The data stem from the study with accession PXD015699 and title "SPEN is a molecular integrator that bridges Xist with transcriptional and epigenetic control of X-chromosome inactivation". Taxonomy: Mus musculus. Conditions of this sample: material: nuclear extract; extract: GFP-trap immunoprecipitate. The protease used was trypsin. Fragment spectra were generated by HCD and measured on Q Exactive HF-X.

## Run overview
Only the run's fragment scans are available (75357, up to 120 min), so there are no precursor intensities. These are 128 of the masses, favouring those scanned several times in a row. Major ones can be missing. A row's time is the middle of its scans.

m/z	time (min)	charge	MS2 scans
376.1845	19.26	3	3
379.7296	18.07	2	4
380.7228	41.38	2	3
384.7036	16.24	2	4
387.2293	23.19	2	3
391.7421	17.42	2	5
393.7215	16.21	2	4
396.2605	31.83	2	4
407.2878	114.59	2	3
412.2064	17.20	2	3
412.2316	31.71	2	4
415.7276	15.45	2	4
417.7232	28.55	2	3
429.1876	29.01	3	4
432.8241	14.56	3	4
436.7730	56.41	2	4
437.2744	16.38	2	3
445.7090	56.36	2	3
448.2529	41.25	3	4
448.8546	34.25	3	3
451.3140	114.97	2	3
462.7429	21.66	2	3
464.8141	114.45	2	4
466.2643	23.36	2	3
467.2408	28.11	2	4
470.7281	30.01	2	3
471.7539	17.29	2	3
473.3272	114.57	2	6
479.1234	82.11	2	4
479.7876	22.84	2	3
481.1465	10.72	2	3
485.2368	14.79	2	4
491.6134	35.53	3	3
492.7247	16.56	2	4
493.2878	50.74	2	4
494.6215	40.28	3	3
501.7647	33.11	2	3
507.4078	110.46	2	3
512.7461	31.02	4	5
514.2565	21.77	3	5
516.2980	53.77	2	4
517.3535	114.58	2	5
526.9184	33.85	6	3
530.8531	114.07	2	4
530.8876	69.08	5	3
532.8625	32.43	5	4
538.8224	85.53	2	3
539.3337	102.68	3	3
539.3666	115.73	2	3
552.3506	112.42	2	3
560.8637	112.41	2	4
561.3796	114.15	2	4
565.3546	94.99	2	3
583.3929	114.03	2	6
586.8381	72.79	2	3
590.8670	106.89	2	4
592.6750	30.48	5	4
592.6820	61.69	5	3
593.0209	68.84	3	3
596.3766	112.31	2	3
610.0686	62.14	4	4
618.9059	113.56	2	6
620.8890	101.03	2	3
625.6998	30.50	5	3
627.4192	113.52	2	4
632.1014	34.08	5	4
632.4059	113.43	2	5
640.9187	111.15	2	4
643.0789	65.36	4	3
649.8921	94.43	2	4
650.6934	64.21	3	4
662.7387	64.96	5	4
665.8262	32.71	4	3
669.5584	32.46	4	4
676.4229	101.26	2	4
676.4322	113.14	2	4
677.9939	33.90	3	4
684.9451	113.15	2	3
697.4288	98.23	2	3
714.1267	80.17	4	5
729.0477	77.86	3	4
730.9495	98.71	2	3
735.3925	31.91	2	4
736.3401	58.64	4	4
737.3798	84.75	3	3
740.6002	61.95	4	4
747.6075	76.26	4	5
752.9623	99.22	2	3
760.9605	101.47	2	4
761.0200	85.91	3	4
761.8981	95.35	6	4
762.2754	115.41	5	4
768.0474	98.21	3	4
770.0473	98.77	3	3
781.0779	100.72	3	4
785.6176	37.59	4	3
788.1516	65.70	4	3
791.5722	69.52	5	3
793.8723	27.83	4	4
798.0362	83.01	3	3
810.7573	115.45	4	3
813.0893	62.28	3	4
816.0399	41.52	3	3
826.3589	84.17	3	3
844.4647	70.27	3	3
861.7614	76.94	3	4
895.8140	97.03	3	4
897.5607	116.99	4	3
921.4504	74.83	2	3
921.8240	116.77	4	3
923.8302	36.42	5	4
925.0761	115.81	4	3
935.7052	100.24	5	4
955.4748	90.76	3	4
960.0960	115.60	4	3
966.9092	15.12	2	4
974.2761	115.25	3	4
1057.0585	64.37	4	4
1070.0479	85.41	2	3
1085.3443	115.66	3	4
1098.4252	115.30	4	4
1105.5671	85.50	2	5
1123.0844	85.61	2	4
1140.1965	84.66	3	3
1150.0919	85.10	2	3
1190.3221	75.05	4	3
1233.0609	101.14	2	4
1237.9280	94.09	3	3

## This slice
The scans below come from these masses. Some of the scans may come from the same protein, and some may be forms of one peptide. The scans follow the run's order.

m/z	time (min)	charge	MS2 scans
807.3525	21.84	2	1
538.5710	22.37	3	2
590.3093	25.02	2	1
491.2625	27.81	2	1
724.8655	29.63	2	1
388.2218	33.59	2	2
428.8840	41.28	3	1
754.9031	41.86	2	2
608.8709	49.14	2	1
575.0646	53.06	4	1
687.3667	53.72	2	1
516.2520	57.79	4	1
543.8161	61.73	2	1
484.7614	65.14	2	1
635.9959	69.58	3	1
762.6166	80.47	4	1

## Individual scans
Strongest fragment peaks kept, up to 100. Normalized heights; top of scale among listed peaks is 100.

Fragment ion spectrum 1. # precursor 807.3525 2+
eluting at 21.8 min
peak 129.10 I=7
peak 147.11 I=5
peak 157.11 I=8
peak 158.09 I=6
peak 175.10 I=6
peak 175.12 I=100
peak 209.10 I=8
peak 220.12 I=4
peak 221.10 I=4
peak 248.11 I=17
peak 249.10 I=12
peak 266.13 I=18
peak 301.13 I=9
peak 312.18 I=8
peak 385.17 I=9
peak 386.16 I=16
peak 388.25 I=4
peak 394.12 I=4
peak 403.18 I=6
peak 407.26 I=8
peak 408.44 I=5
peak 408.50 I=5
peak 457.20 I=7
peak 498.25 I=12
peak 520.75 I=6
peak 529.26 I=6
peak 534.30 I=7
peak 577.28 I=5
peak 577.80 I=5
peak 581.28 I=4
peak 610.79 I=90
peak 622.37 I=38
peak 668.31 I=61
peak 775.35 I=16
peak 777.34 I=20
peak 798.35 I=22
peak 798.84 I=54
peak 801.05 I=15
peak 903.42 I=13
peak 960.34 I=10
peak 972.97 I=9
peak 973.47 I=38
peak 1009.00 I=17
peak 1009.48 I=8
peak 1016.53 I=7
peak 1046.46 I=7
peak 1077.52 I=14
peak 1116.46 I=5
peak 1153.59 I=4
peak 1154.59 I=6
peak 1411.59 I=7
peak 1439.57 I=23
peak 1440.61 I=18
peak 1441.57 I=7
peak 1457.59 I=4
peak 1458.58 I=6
Fragment assignments: y1 +R (175.12), y2 +H (312.18), y3 +W (498.25), y7^2 (529.26), y8^2 +Y (610.79), y9^2 +D (668.31), b3 +YDD (394.12), b7 (960.34), b8 +R (1116.46), b10 +WH (1439.57), y1-H2O (157.11), y1-NH3 (158.09), y6-NH3 (903.42), y7-NH3^2 (520.75), a10 (1411.59), parent-H2O^2 (798.35), parent-NH3^2 (798.84), int YH (301.13)
ID: YDDYHHERWHR 99%
Source protein: Splicing factor 1 (Sf1, F6SRV1)

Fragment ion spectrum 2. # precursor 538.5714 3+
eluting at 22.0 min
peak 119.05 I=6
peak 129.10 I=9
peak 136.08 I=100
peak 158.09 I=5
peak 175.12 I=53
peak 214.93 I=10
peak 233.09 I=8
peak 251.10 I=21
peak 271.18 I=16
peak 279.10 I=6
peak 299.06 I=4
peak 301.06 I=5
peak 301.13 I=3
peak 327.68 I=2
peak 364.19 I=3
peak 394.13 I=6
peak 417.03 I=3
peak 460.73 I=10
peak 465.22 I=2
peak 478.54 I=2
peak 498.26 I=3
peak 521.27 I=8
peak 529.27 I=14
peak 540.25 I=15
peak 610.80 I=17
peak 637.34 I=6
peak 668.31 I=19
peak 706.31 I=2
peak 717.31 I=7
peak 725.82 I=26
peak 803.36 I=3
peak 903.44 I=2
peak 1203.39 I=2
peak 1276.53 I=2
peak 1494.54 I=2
The same neutral mass as scan 1, at another charge and at about the same time. Recurring here: scan 1's b3, y1, y3, y7^2, y8^2 and y9^2.
Fragment assignments: y1 +R (175.12), y3 +WH (498.26), y4^2 +R (327.68), y6^2 +HE (460.73), y7^2 +H (529.27), y8^2 +Y (610.80), y9^2 +D (668.31), y10^2 +D (725.82), b2 +YD (279.10), b3 +D (394.13), y1-NH3 (158.09), y6-NH3 (903.44), y10-NH3^2 (717.31), a2 (251.10), int YH (301.13), imm. Y (136.08)
ID: YDDYHHERWHR 99%
Source protein: Splicing factor 1 (Sf1, F6SRV1)

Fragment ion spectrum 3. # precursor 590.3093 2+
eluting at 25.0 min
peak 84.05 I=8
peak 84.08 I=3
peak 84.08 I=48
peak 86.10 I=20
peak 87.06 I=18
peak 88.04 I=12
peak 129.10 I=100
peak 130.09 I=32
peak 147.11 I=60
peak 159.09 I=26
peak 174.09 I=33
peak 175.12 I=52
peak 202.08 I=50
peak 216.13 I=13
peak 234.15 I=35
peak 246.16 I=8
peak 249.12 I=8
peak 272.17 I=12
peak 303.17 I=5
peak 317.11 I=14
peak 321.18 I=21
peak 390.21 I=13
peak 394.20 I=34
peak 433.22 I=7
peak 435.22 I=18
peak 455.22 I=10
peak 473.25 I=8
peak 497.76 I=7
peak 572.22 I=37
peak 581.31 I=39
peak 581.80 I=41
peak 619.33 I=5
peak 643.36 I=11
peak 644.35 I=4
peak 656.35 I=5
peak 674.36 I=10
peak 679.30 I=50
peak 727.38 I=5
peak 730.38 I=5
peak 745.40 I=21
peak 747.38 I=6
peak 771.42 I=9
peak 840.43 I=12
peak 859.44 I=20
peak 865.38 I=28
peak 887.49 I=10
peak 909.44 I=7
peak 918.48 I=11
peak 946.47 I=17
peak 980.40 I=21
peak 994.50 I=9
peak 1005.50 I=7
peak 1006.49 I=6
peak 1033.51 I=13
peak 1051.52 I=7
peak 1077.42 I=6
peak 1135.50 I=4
Fragment assignments: y1 +K (147.11), y2 +S (234.15), y3 +S (321.18), y4 +N (435.22), b3 +EFR (433.22), b5 +QL (674.36), b6 +A (745.40), b7 +N (859.44), b8 +S (946.47), b9 +S (1033.51), y1-H2O (129.10), y1-NH3 (130.09), y2-H2O (216.13), y3-H2O (303.17), y7-NH3 (730.38), b5-H2O (656.35), a2 (249.12), a8 (918.48), parent-H2O^2 (581.31), parent-NH3^2 (581.80), imm. E-H2O (84.05), imm. K-NH3 (84.08), imm. L/I (86.10), imm. N (87.06)
ID: EFRQLANSSK 99%
Source protein: Lysine-specific demethylase 4C (Kdm4c, Q8VCD7)
Probable co-eluting peptide: NSDWSSDTNR (2+), giving y1 (175.12), b2 (202.08), b3 (317.11), y3 (390.21), y6 (679.30), y7 (865.38), y8 (980.40)

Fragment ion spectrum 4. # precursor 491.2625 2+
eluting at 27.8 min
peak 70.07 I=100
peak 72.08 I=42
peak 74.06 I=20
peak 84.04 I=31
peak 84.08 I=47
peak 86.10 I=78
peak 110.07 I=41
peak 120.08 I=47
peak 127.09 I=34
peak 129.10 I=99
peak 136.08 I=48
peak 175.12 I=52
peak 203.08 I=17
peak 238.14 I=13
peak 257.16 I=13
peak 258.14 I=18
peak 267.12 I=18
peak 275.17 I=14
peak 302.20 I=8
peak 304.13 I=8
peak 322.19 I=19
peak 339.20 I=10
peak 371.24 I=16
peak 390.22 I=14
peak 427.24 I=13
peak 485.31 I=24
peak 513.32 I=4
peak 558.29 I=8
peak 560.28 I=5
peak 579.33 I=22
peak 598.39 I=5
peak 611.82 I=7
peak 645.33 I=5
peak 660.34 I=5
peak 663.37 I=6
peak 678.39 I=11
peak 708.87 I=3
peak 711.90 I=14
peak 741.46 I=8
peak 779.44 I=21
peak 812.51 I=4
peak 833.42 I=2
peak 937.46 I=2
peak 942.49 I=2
Fragment assignments: y1 +R (175.12), y2 +F (322.19), y4 +KE (579.33), y5 +V (678.39), y6 +T (779.44), y6^2 (390.22), b2 +AM (203.08), b3 +T (304.13), b6 +VKE (660.34), imm. V (72.08), imm. T (74.06), imm. E-H2O (84.04), imm. K-NH3 (84.08), imm. F (120.08)
ID: AMTVKEFR 99%
Source protein: Lysine-specific demethylase 4C (Kdm4c, Q8VCD7)

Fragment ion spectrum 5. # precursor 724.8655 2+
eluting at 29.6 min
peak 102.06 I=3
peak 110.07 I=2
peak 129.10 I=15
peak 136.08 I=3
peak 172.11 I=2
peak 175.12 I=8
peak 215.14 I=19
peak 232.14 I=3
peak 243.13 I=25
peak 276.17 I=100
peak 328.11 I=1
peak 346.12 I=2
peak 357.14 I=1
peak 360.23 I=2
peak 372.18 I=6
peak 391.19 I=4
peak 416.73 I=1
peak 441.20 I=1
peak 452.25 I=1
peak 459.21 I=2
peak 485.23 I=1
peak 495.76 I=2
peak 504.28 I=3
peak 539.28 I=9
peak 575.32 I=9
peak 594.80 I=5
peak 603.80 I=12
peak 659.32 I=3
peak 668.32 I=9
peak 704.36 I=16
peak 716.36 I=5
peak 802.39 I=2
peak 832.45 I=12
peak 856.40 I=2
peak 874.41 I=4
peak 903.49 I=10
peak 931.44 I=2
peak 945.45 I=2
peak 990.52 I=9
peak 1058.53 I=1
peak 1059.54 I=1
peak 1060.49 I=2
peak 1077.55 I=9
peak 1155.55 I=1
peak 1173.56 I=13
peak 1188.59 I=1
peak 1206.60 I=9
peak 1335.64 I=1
Fragment assignments: y1 +R (175.12), y2 +T (276.17), y3 +D (391.19), y4 +L (504.28), y5 +A (575.32), y6 +E (704.36), y7 +K (832.45), y7^2 (416.73), y8 +A (903.49), y8^2 (452.25), y9 +S (990.52), y9^2 (495.76), y10 +S (1077.55), y10^2 (539.28), y11 +E (1206.60), y11^2 (603.80), y12 +E (1335.64), y12^2 (668.32), b2 +LE (243.13), b3 +E (372.18), b4 +S (459.21), b8 (874.41), b9 +A (945.45), b10 +L (1058.53), b11 +D (1173.56), y10-H2O (1059.54), y11-H2O (1188.59), y11-H2O^2 (594.80), y12-H2O^2 (659.32), b4-H2O (441.20), b8-H2O (856.40), b11-H2O (1155.55), a2 (215.14), int EES-H2O (328.11), int EES (346.12), imm. E (102.06)
ID: LEESSAKEALDTR 99%
Source protein: Lysine-specific demethylase 4C (Kdm4c, Q8VCD7)

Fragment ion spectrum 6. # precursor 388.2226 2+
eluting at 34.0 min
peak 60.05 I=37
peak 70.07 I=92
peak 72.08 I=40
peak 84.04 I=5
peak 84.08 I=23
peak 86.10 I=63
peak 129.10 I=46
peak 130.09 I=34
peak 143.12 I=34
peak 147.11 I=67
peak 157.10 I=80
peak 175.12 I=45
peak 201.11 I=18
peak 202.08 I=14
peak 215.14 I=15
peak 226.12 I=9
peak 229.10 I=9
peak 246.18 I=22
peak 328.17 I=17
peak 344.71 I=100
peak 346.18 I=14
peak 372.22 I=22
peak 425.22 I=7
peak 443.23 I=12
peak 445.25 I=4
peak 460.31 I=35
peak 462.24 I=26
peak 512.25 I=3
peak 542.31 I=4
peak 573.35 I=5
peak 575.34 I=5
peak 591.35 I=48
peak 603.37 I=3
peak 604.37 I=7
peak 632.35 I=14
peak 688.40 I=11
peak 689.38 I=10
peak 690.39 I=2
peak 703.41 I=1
Fragment assignments: y1 +K (147.11), y2 +V (246.18), y4 +TL (460.31), y5 +M (591.35), y6 +P (688.40), y6^2 (344.71), y1-H2O (129.10), y1-NH3 (130.09), y5-H2O (573.35), b5-H2O (512.25), a1 (60.05), a2 (157.10), int PM-CO (201.11), int TL (215.14), int PM (229.10), int MTL-H2O (328.17), int MTL (346.18), int PMTL (443.23), int MTLV (445.25), imm. P (70.07), imm. V (72.08), imm. K-NH3 (84.08), imm. L/I (86.10)
ID: SPMTLVK 98%
Source protein: Lysine-specific demethylase 4C (Kdm4c, Q8VCD7)

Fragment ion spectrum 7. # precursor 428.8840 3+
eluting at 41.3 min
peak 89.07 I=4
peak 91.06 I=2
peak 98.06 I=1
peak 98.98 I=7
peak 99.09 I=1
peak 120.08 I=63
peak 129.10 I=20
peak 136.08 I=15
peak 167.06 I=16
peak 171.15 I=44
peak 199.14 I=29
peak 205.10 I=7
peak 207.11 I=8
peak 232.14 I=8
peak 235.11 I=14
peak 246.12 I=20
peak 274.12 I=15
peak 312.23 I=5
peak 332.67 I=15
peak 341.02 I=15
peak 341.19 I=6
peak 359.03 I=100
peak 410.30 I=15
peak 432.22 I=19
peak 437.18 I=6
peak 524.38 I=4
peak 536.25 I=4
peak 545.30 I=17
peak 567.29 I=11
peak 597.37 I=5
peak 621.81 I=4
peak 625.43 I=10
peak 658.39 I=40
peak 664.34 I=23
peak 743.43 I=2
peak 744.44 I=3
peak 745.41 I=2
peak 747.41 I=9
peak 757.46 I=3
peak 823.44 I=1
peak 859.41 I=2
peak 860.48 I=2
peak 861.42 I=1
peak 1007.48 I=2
Fragment assignments: y3 +HGK (341.19), y5 +PE (567.29), y6 +P (664.34), y6^2 (332.67), b2 +SW (274.12), b3 +Y (437.18), y1-H2O (129.10), a2 (246.12), imm. Y (136.08)
ID: SWYAIPPEHGK 99%
Source protein: Lysine-specific demethylase 4C (Kdm4c, Q8VCD7) (or a close relative)
Probable co-eluting peptide: VVLLAEGR (2+), giving b2 (199.14), y2 (232.14), b3 (312.23), y4 (432.22), y5 (545.30), y6 (658.39), y7 (757.46)

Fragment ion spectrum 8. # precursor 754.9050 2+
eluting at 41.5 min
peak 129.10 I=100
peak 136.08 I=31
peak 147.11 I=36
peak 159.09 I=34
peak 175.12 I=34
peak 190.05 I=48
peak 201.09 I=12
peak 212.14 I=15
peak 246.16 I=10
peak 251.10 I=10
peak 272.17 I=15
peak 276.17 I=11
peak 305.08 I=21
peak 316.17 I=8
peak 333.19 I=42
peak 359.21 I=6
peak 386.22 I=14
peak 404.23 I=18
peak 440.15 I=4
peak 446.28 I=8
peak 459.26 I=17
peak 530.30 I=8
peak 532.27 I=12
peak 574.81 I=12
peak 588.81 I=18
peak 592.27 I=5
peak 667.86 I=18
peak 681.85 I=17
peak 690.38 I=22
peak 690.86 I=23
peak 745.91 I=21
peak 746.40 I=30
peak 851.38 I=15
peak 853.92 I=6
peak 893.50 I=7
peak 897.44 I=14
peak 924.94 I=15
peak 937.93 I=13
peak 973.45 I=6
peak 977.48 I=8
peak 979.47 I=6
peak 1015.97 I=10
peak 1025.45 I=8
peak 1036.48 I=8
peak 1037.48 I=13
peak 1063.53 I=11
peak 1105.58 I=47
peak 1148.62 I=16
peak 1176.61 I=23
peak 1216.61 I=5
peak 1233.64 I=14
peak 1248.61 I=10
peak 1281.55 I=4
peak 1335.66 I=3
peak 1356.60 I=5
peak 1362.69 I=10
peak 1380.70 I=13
Fragment assignments: y1 +K (147.11), y2 +W (333.19), y3 +I (446.28), y6 +RYQ (893.50), y8 +PD (1105.58), y9 +Q (1233.64), y10 +F (1380.70), y10^2 (690.86), b2 +KF (276.17), b3 +Q (404.23), b8 (1063.53), b8^2 (532.27), b9 +I (1176.61), b9^2 (588.81), b10 +W (1362.69), b10^2 (681.85), y1-H2O (129.10), y2-NH3 (316.17), y9-NH3 (1216.61), b3-H2O (386.22), a9 (1148.62), parent-NH3^2 (746.40), imm. Y (136.08), imm. W (159.09)
ID: KFQPDRYQIWK 99%
Source protein: Lysine-specific demethylase 4C (Kdm4c, Q8VCD7)

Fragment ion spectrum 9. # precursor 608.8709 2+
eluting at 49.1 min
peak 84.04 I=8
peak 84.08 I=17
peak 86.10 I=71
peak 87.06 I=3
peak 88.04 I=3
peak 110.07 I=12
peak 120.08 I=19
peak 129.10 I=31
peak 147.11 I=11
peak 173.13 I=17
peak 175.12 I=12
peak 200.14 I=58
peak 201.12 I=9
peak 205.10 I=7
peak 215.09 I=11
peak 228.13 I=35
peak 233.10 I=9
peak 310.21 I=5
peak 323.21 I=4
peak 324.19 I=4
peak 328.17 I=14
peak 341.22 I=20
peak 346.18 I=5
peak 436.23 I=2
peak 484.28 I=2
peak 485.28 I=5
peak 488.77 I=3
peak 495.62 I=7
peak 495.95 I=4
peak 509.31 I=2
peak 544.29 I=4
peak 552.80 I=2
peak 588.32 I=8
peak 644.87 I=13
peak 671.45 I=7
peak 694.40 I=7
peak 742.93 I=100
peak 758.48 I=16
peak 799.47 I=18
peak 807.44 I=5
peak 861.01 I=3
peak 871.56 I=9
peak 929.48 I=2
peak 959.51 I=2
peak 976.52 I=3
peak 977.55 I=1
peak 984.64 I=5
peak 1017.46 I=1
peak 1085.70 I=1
Fragment assignments: y1 +K (147.11), y6 (671.45), y7 +S (758.48), y8 +I (871.56), y9 +L (984.64), y10 +T (1085.70), b2 +MT (233.10), b3 +L (346.18), y1-H2O (129.10), b2-H2O (215.09), b3-H2O (328.17), a2 (205.10), imm. K-NH3 (84.08), imm. L/I (86.10)
ID: MTLISPSVLKK 99%
Source protein: Lysine-specific demethylase 4C (Kdm4c, Q8VCD7)

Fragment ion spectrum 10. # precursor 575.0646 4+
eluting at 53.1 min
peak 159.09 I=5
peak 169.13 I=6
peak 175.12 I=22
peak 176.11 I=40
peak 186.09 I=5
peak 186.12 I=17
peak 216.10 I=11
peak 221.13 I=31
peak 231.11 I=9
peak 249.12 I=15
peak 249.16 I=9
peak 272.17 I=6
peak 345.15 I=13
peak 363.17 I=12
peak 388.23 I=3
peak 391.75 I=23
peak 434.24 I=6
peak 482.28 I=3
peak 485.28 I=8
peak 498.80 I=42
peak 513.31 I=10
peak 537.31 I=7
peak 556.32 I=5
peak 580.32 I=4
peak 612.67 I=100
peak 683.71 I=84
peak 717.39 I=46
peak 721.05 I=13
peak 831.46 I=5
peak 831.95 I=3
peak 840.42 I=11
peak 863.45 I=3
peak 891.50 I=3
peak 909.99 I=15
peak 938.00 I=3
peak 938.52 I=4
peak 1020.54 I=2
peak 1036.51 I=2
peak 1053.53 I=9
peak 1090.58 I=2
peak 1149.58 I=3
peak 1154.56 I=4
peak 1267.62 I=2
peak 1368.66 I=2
Fragment assignments: y1 +R (175.12), y4 +PLQ (513.31), y6^2 +RI (391.75), y8^2 +VD (498.80), y13^3 (537.31), y14^3 +E (580.32), y15^3 +P (612.67), y17^3 +NV (683.71), y18^3 +T (717.39), b2 +FT (249.12), b3 +N (363.17), y15-NH3^2 (909.99), b2-H2O (231.11), b3-H2O (345.15), a2 (221.13), int TN (216.10)
ID: FTNVPERTQIDVDRIPLQR 99%
Source protein: Lysine-specific demethylase 4C (Kdm4c, Q8VCD7)

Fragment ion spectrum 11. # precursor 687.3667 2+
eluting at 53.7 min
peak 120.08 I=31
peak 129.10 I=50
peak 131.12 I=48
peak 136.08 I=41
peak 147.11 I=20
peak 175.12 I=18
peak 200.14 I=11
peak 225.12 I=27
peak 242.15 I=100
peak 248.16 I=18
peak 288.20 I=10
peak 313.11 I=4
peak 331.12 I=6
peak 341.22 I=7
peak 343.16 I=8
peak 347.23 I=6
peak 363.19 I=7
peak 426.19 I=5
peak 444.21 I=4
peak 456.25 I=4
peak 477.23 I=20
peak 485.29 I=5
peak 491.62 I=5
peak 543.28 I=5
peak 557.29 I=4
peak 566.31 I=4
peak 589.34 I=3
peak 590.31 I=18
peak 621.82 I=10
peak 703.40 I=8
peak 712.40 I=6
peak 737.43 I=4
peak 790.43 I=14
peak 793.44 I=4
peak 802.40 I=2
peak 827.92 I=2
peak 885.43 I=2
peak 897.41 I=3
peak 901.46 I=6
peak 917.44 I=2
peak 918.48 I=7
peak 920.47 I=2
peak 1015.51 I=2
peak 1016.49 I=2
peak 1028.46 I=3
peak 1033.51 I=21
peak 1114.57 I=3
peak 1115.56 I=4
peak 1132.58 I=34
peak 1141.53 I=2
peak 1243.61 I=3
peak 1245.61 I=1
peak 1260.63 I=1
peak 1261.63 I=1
Fragment assignments: y1 +K (147.11), y2 +T (248.16), y3 +D (363.19), y4 +N (477.23), y5 +L (590.31), y6 +L (703.40), y7 +S (790.43), y8 +Q (918.48), y9 +D (1033.51), y10 +V (1132.58), b2 +IQ (242.15), b3 +V (341.22), b4 +D (456.25), y1-H2O (129.10), y8-NH3 (901.46), y9-H2O (1015.51), y9-NH3 (1016.49), y10-H2O (1114.57), y10-NH3 (1115.56), y11-NH3 (1243.61), y11-H2O^2 (621.82), b2-NH3 (225.12), int DQS-H2O (313.11), int DQS (331.12), int QVD (343.16), int DQSL (444.21)
ID: IQVDQSLLNDTK 99%
Source protein: Lysine-specific demethylase 4C (Kdm4c, Q8VCD7)

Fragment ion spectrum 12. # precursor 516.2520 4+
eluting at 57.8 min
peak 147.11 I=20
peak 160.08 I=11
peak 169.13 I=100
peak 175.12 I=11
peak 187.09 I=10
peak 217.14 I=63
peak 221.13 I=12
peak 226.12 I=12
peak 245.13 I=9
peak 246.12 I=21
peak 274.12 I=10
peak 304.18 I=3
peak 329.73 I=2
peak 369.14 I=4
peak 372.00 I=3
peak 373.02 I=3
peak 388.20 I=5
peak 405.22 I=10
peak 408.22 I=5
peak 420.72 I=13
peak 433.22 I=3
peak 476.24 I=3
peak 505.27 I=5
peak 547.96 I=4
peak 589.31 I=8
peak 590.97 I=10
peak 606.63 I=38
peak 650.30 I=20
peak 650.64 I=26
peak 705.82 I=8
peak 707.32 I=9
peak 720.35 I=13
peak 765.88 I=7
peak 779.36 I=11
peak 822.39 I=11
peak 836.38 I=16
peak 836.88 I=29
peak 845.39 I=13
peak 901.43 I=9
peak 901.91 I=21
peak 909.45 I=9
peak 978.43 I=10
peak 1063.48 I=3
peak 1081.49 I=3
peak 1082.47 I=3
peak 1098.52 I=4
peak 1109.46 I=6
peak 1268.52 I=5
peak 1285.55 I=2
Fragment assignments: y1 +K (147.11), y3 +FN (408.22), y6^2 +FRE (420.72), y8 +EE (1098.52), y11^2 +PSM (707.32), y14^2 +TFR (909.45), y14^3 (606.63), y15^3 +M (650.30), b2 +IM (245.13), b14^2 (901.43), y7-H2O^2 (476.24), y8-NH3 (1081.49), a2 (217.14), int TFR (405.22), int EFR (433.22), y15^3 M+1 (650.64)
ID: IMTFRPSMEEFREFNK 99%
Source protein: Lysine-specific demethylase 4C (Kdm4c, Q8VCD7)

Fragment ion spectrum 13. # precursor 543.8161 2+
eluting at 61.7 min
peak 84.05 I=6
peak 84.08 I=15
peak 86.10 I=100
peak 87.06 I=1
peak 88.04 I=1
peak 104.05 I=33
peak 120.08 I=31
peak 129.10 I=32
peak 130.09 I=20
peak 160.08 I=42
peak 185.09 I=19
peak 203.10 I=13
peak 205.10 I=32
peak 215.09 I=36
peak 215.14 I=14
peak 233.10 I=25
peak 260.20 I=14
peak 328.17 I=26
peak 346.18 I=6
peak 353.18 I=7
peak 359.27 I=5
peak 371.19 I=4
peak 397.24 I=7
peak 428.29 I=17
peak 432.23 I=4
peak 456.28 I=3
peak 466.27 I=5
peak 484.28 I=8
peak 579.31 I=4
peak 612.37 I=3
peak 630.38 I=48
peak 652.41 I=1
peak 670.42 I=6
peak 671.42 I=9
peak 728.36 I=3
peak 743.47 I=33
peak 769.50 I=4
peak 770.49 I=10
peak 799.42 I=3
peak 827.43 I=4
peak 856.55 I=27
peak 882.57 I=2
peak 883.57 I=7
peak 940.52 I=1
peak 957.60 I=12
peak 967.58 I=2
Fragment assignments: y2 +LK (260.20), y3 +V (359.27), y6 +SPS (630.38), y7 +I (743.47), y8 +L (856.55), b7 (728.36), b8 +V (827.43), b9 +L (940.52), y1-H2O (129.10), y1-NH3 (130.09), y4-H2O (428.29), y6-H2O (612.37), int SP (185.09), int SPSV (371.19), int T(-h2o)LIS (397.24), imm. K-NH3 (84.08), imm. L/I (86.10), imm. M (104.05)
ID: M(ox)T(-h2o)LISPSVLK 90%
Source protein: Lysine-specific demethylase 4C (Kdm4c, Q8VCD7)

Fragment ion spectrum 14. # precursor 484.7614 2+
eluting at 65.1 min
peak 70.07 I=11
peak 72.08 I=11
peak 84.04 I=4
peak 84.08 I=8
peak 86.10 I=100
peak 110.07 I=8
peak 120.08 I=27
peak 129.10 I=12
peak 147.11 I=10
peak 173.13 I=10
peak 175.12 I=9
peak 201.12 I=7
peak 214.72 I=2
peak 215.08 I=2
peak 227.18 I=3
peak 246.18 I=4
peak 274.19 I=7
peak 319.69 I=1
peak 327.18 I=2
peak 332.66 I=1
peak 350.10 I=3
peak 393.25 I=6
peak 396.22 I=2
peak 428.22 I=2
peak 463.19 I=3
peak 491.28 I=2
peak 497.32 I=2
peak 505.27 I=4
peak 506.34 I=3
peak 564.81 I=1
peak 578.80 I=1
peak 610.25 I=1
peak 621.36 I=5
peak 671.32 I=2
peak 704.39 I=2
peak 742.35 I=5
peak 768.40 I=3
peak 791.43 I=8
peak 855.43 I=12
Fragment assignments: y1 +K (147.11), y2 +V (246.18), y3 +F (393.25), y5 +DI (621.36), y6 +M(ox) (768.40), y7 +S (855.43), y7^2 (428.22), b2 +IS (201.12), b4 +M(ox)D (463.19), y1-H2O (129.10), y6-CH4SO (704.39), y7-CH4SO (791.43), y7-CH4SO^2 (396.22), a2 (173.13), int SM(ox)D (350.10), imm. V (72.08), imm. K-NH3 (84.08), imm. L/I (86.10), imm. F (120.08)
ID: ISM(ox)DIFVK 99%
Source protein: Lysine-specific demethylase 4C (Kdm4c, Q8VCD7)

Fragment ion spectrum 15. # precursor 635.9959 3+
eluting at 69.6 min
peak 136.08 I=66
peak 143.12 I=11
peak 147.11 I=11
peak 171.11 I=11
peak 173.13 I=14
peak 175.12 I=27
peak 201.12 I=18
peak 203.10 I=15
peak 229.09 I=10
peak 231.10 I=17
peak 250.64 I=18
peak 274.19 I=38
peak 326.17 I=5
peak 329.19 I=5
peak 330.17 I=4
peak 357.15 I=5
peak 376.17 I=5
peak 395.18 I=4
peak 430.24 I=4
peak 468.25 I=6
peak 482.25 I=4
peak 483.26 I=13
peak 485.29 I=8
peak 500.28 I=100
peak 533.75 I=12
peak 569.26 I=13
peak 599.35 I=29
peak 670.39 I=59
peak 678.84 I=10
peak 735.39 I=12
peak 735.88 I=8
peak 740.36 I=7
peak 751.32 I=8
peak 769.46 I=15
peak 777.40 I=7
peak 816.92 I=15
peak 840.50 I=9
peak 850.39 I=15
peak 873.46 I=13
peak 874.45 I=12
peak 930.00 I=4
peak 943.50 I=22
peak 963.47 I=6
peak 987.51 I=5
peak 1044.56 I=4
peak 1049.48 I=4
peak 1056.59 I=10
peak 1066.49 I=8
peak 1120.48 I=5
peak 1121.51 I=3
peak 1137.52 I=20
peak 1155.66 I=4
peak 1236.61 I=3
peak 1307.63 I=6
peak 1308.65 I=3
Fragment assignments: y1 +R (175.12), y2 +V (274.19), y4 +PE (500.28), y4^2 (250.64), y5 +V (599.35), y6 +A (670.39), y7 +V (769.46), y8 +A (840.50), y9 +C (943.50), y10 +I (1056.59), y11 +V (1155.66), b2 +NN (229.09), b3 +Q (357.15), b6 +WAH (751.32), b6^2 (376.17), b7 +V (850.39), b8 +I (963.47), b8^2 (482.25), b9 +C (1066.49), b9^2 (533.75), b10 +A (1137.52), b10^2 (569.26), b11 +V (1236.61), b12 +A (1307.63), y4-NH3 (483.26), int AV-CO (143.12), int AV (171.11), int VPE (326.17), int WAH (395.18)
ID: NNQWAHVICAVAVPEVR 99%
Source protein: Lysine-specific demethylase 4C (Kdm4c, Q8VCD7)

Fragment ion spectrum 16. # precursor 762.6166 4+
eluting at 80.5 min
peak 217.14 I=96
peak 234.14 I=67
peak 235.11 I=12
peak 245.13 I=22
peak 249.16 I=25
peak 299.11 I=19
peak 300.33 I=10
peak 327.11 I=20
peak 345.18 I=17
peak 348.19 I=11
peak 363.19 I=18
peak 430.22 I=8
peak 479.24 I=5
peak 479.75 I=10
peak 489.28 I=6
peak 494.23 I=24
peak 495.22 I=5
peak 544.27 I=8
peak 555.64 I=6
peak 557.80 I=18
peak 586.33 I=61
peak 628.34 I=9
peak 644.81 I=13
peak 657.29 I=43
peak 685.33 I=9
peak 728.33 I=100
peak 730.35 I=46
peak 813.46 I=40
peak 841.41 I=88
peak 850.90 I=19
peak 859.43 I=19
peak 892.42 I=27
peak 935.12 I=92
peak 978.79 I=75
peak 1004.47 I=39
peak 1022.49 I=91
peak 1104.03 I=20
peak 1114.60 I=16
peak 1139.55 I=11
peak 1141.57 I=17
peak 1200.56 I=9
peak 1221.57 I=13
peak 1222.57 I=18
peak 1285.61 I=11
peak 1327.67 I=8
Compared with scan 12, the neutral mass is about 985.46 Da heavier. Shared peaks include that scan's b2. Shifted by that mass, divided by the ion's charge: scan 12's y14^3 to 935.12 (y22^3 here), y15^3 to 978.79 (y23^3 here).
Fragment assignments: y2 +SK (234.14), y3 +E (363.19), y4 +M (494.23), y5 +Y (657.29), y6 +A (728.33), y7 +L (841.41), y8 +Y (1004.47), y22^3 (935.12), y23^3 +M (978.79), b2 +IM (245.13), b10 (1222.57), b16^2 (1022.49), b17^2 +Y (1104.03), y3-H2O (345.18), b14-H2O^2 (892.42), a2 (217.14), int AY (235.11), int YLA (348.19)
ID: IMTFRPSMEEFREFNKYLAYMESK 90%
Source protein: Lysine-specific demethylase 4C (Kdm4c, Q8VCD7)

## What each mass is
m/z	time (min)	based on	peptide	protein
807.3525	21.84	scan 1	YDDYHHERWHR	Sf1
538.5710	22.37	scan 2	YDDYHHERWHR	Sf1
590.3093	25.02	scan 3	EFRQLANSSK	Kdm4c
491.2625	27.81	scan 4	AMTVKEFR	Kdm4c
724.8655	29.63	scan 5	LEESSAKEALDTR	Kdm4c
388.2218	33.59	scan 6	SPMTLVK	Kdm4c
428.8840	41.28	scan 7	SWYAIPPEHGK	Kdm4c (or a close relative)
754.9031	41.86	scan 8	KFQPDRYQIWK	Kdm4c
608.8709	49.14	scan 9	MTLISPSVLKK	Kdm4c
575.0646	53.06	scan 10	FTNVPERTQIDVDRIPLQR	Kdm4c
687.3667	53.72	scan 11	IQVDQSLLNDTK	Kdm4c
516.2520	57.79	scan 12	IMTFRPSMEEFREFNK	Kdm4c
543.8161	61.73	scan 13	M(ox)T(-h2o)LISPSVLK	Kdm4c
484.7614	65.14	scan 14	ISM(ox)DIFVK	Kdm4c
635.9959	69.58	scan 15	NNQWAHVICAVAVPEVR	Kdm4c
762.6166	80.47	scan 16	IMTFRPSMEEFREFNKYLAYMESK	Kdm4c

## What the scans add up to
- Scans 3, 4, 5, 6, 7, 8, 9, 10, 11, 12, 13, 14, 15 and 16: 14 peptides of Lysine-specific demethylase 4C (Kdm4c, Q8VCD7). These scans cover residues 16-39, 93-107, 209-219, 244-254, 317-335, 424-448, 580-586 and 768-803 of its 1054 residues. 1 of the peptides could also come from a close relative.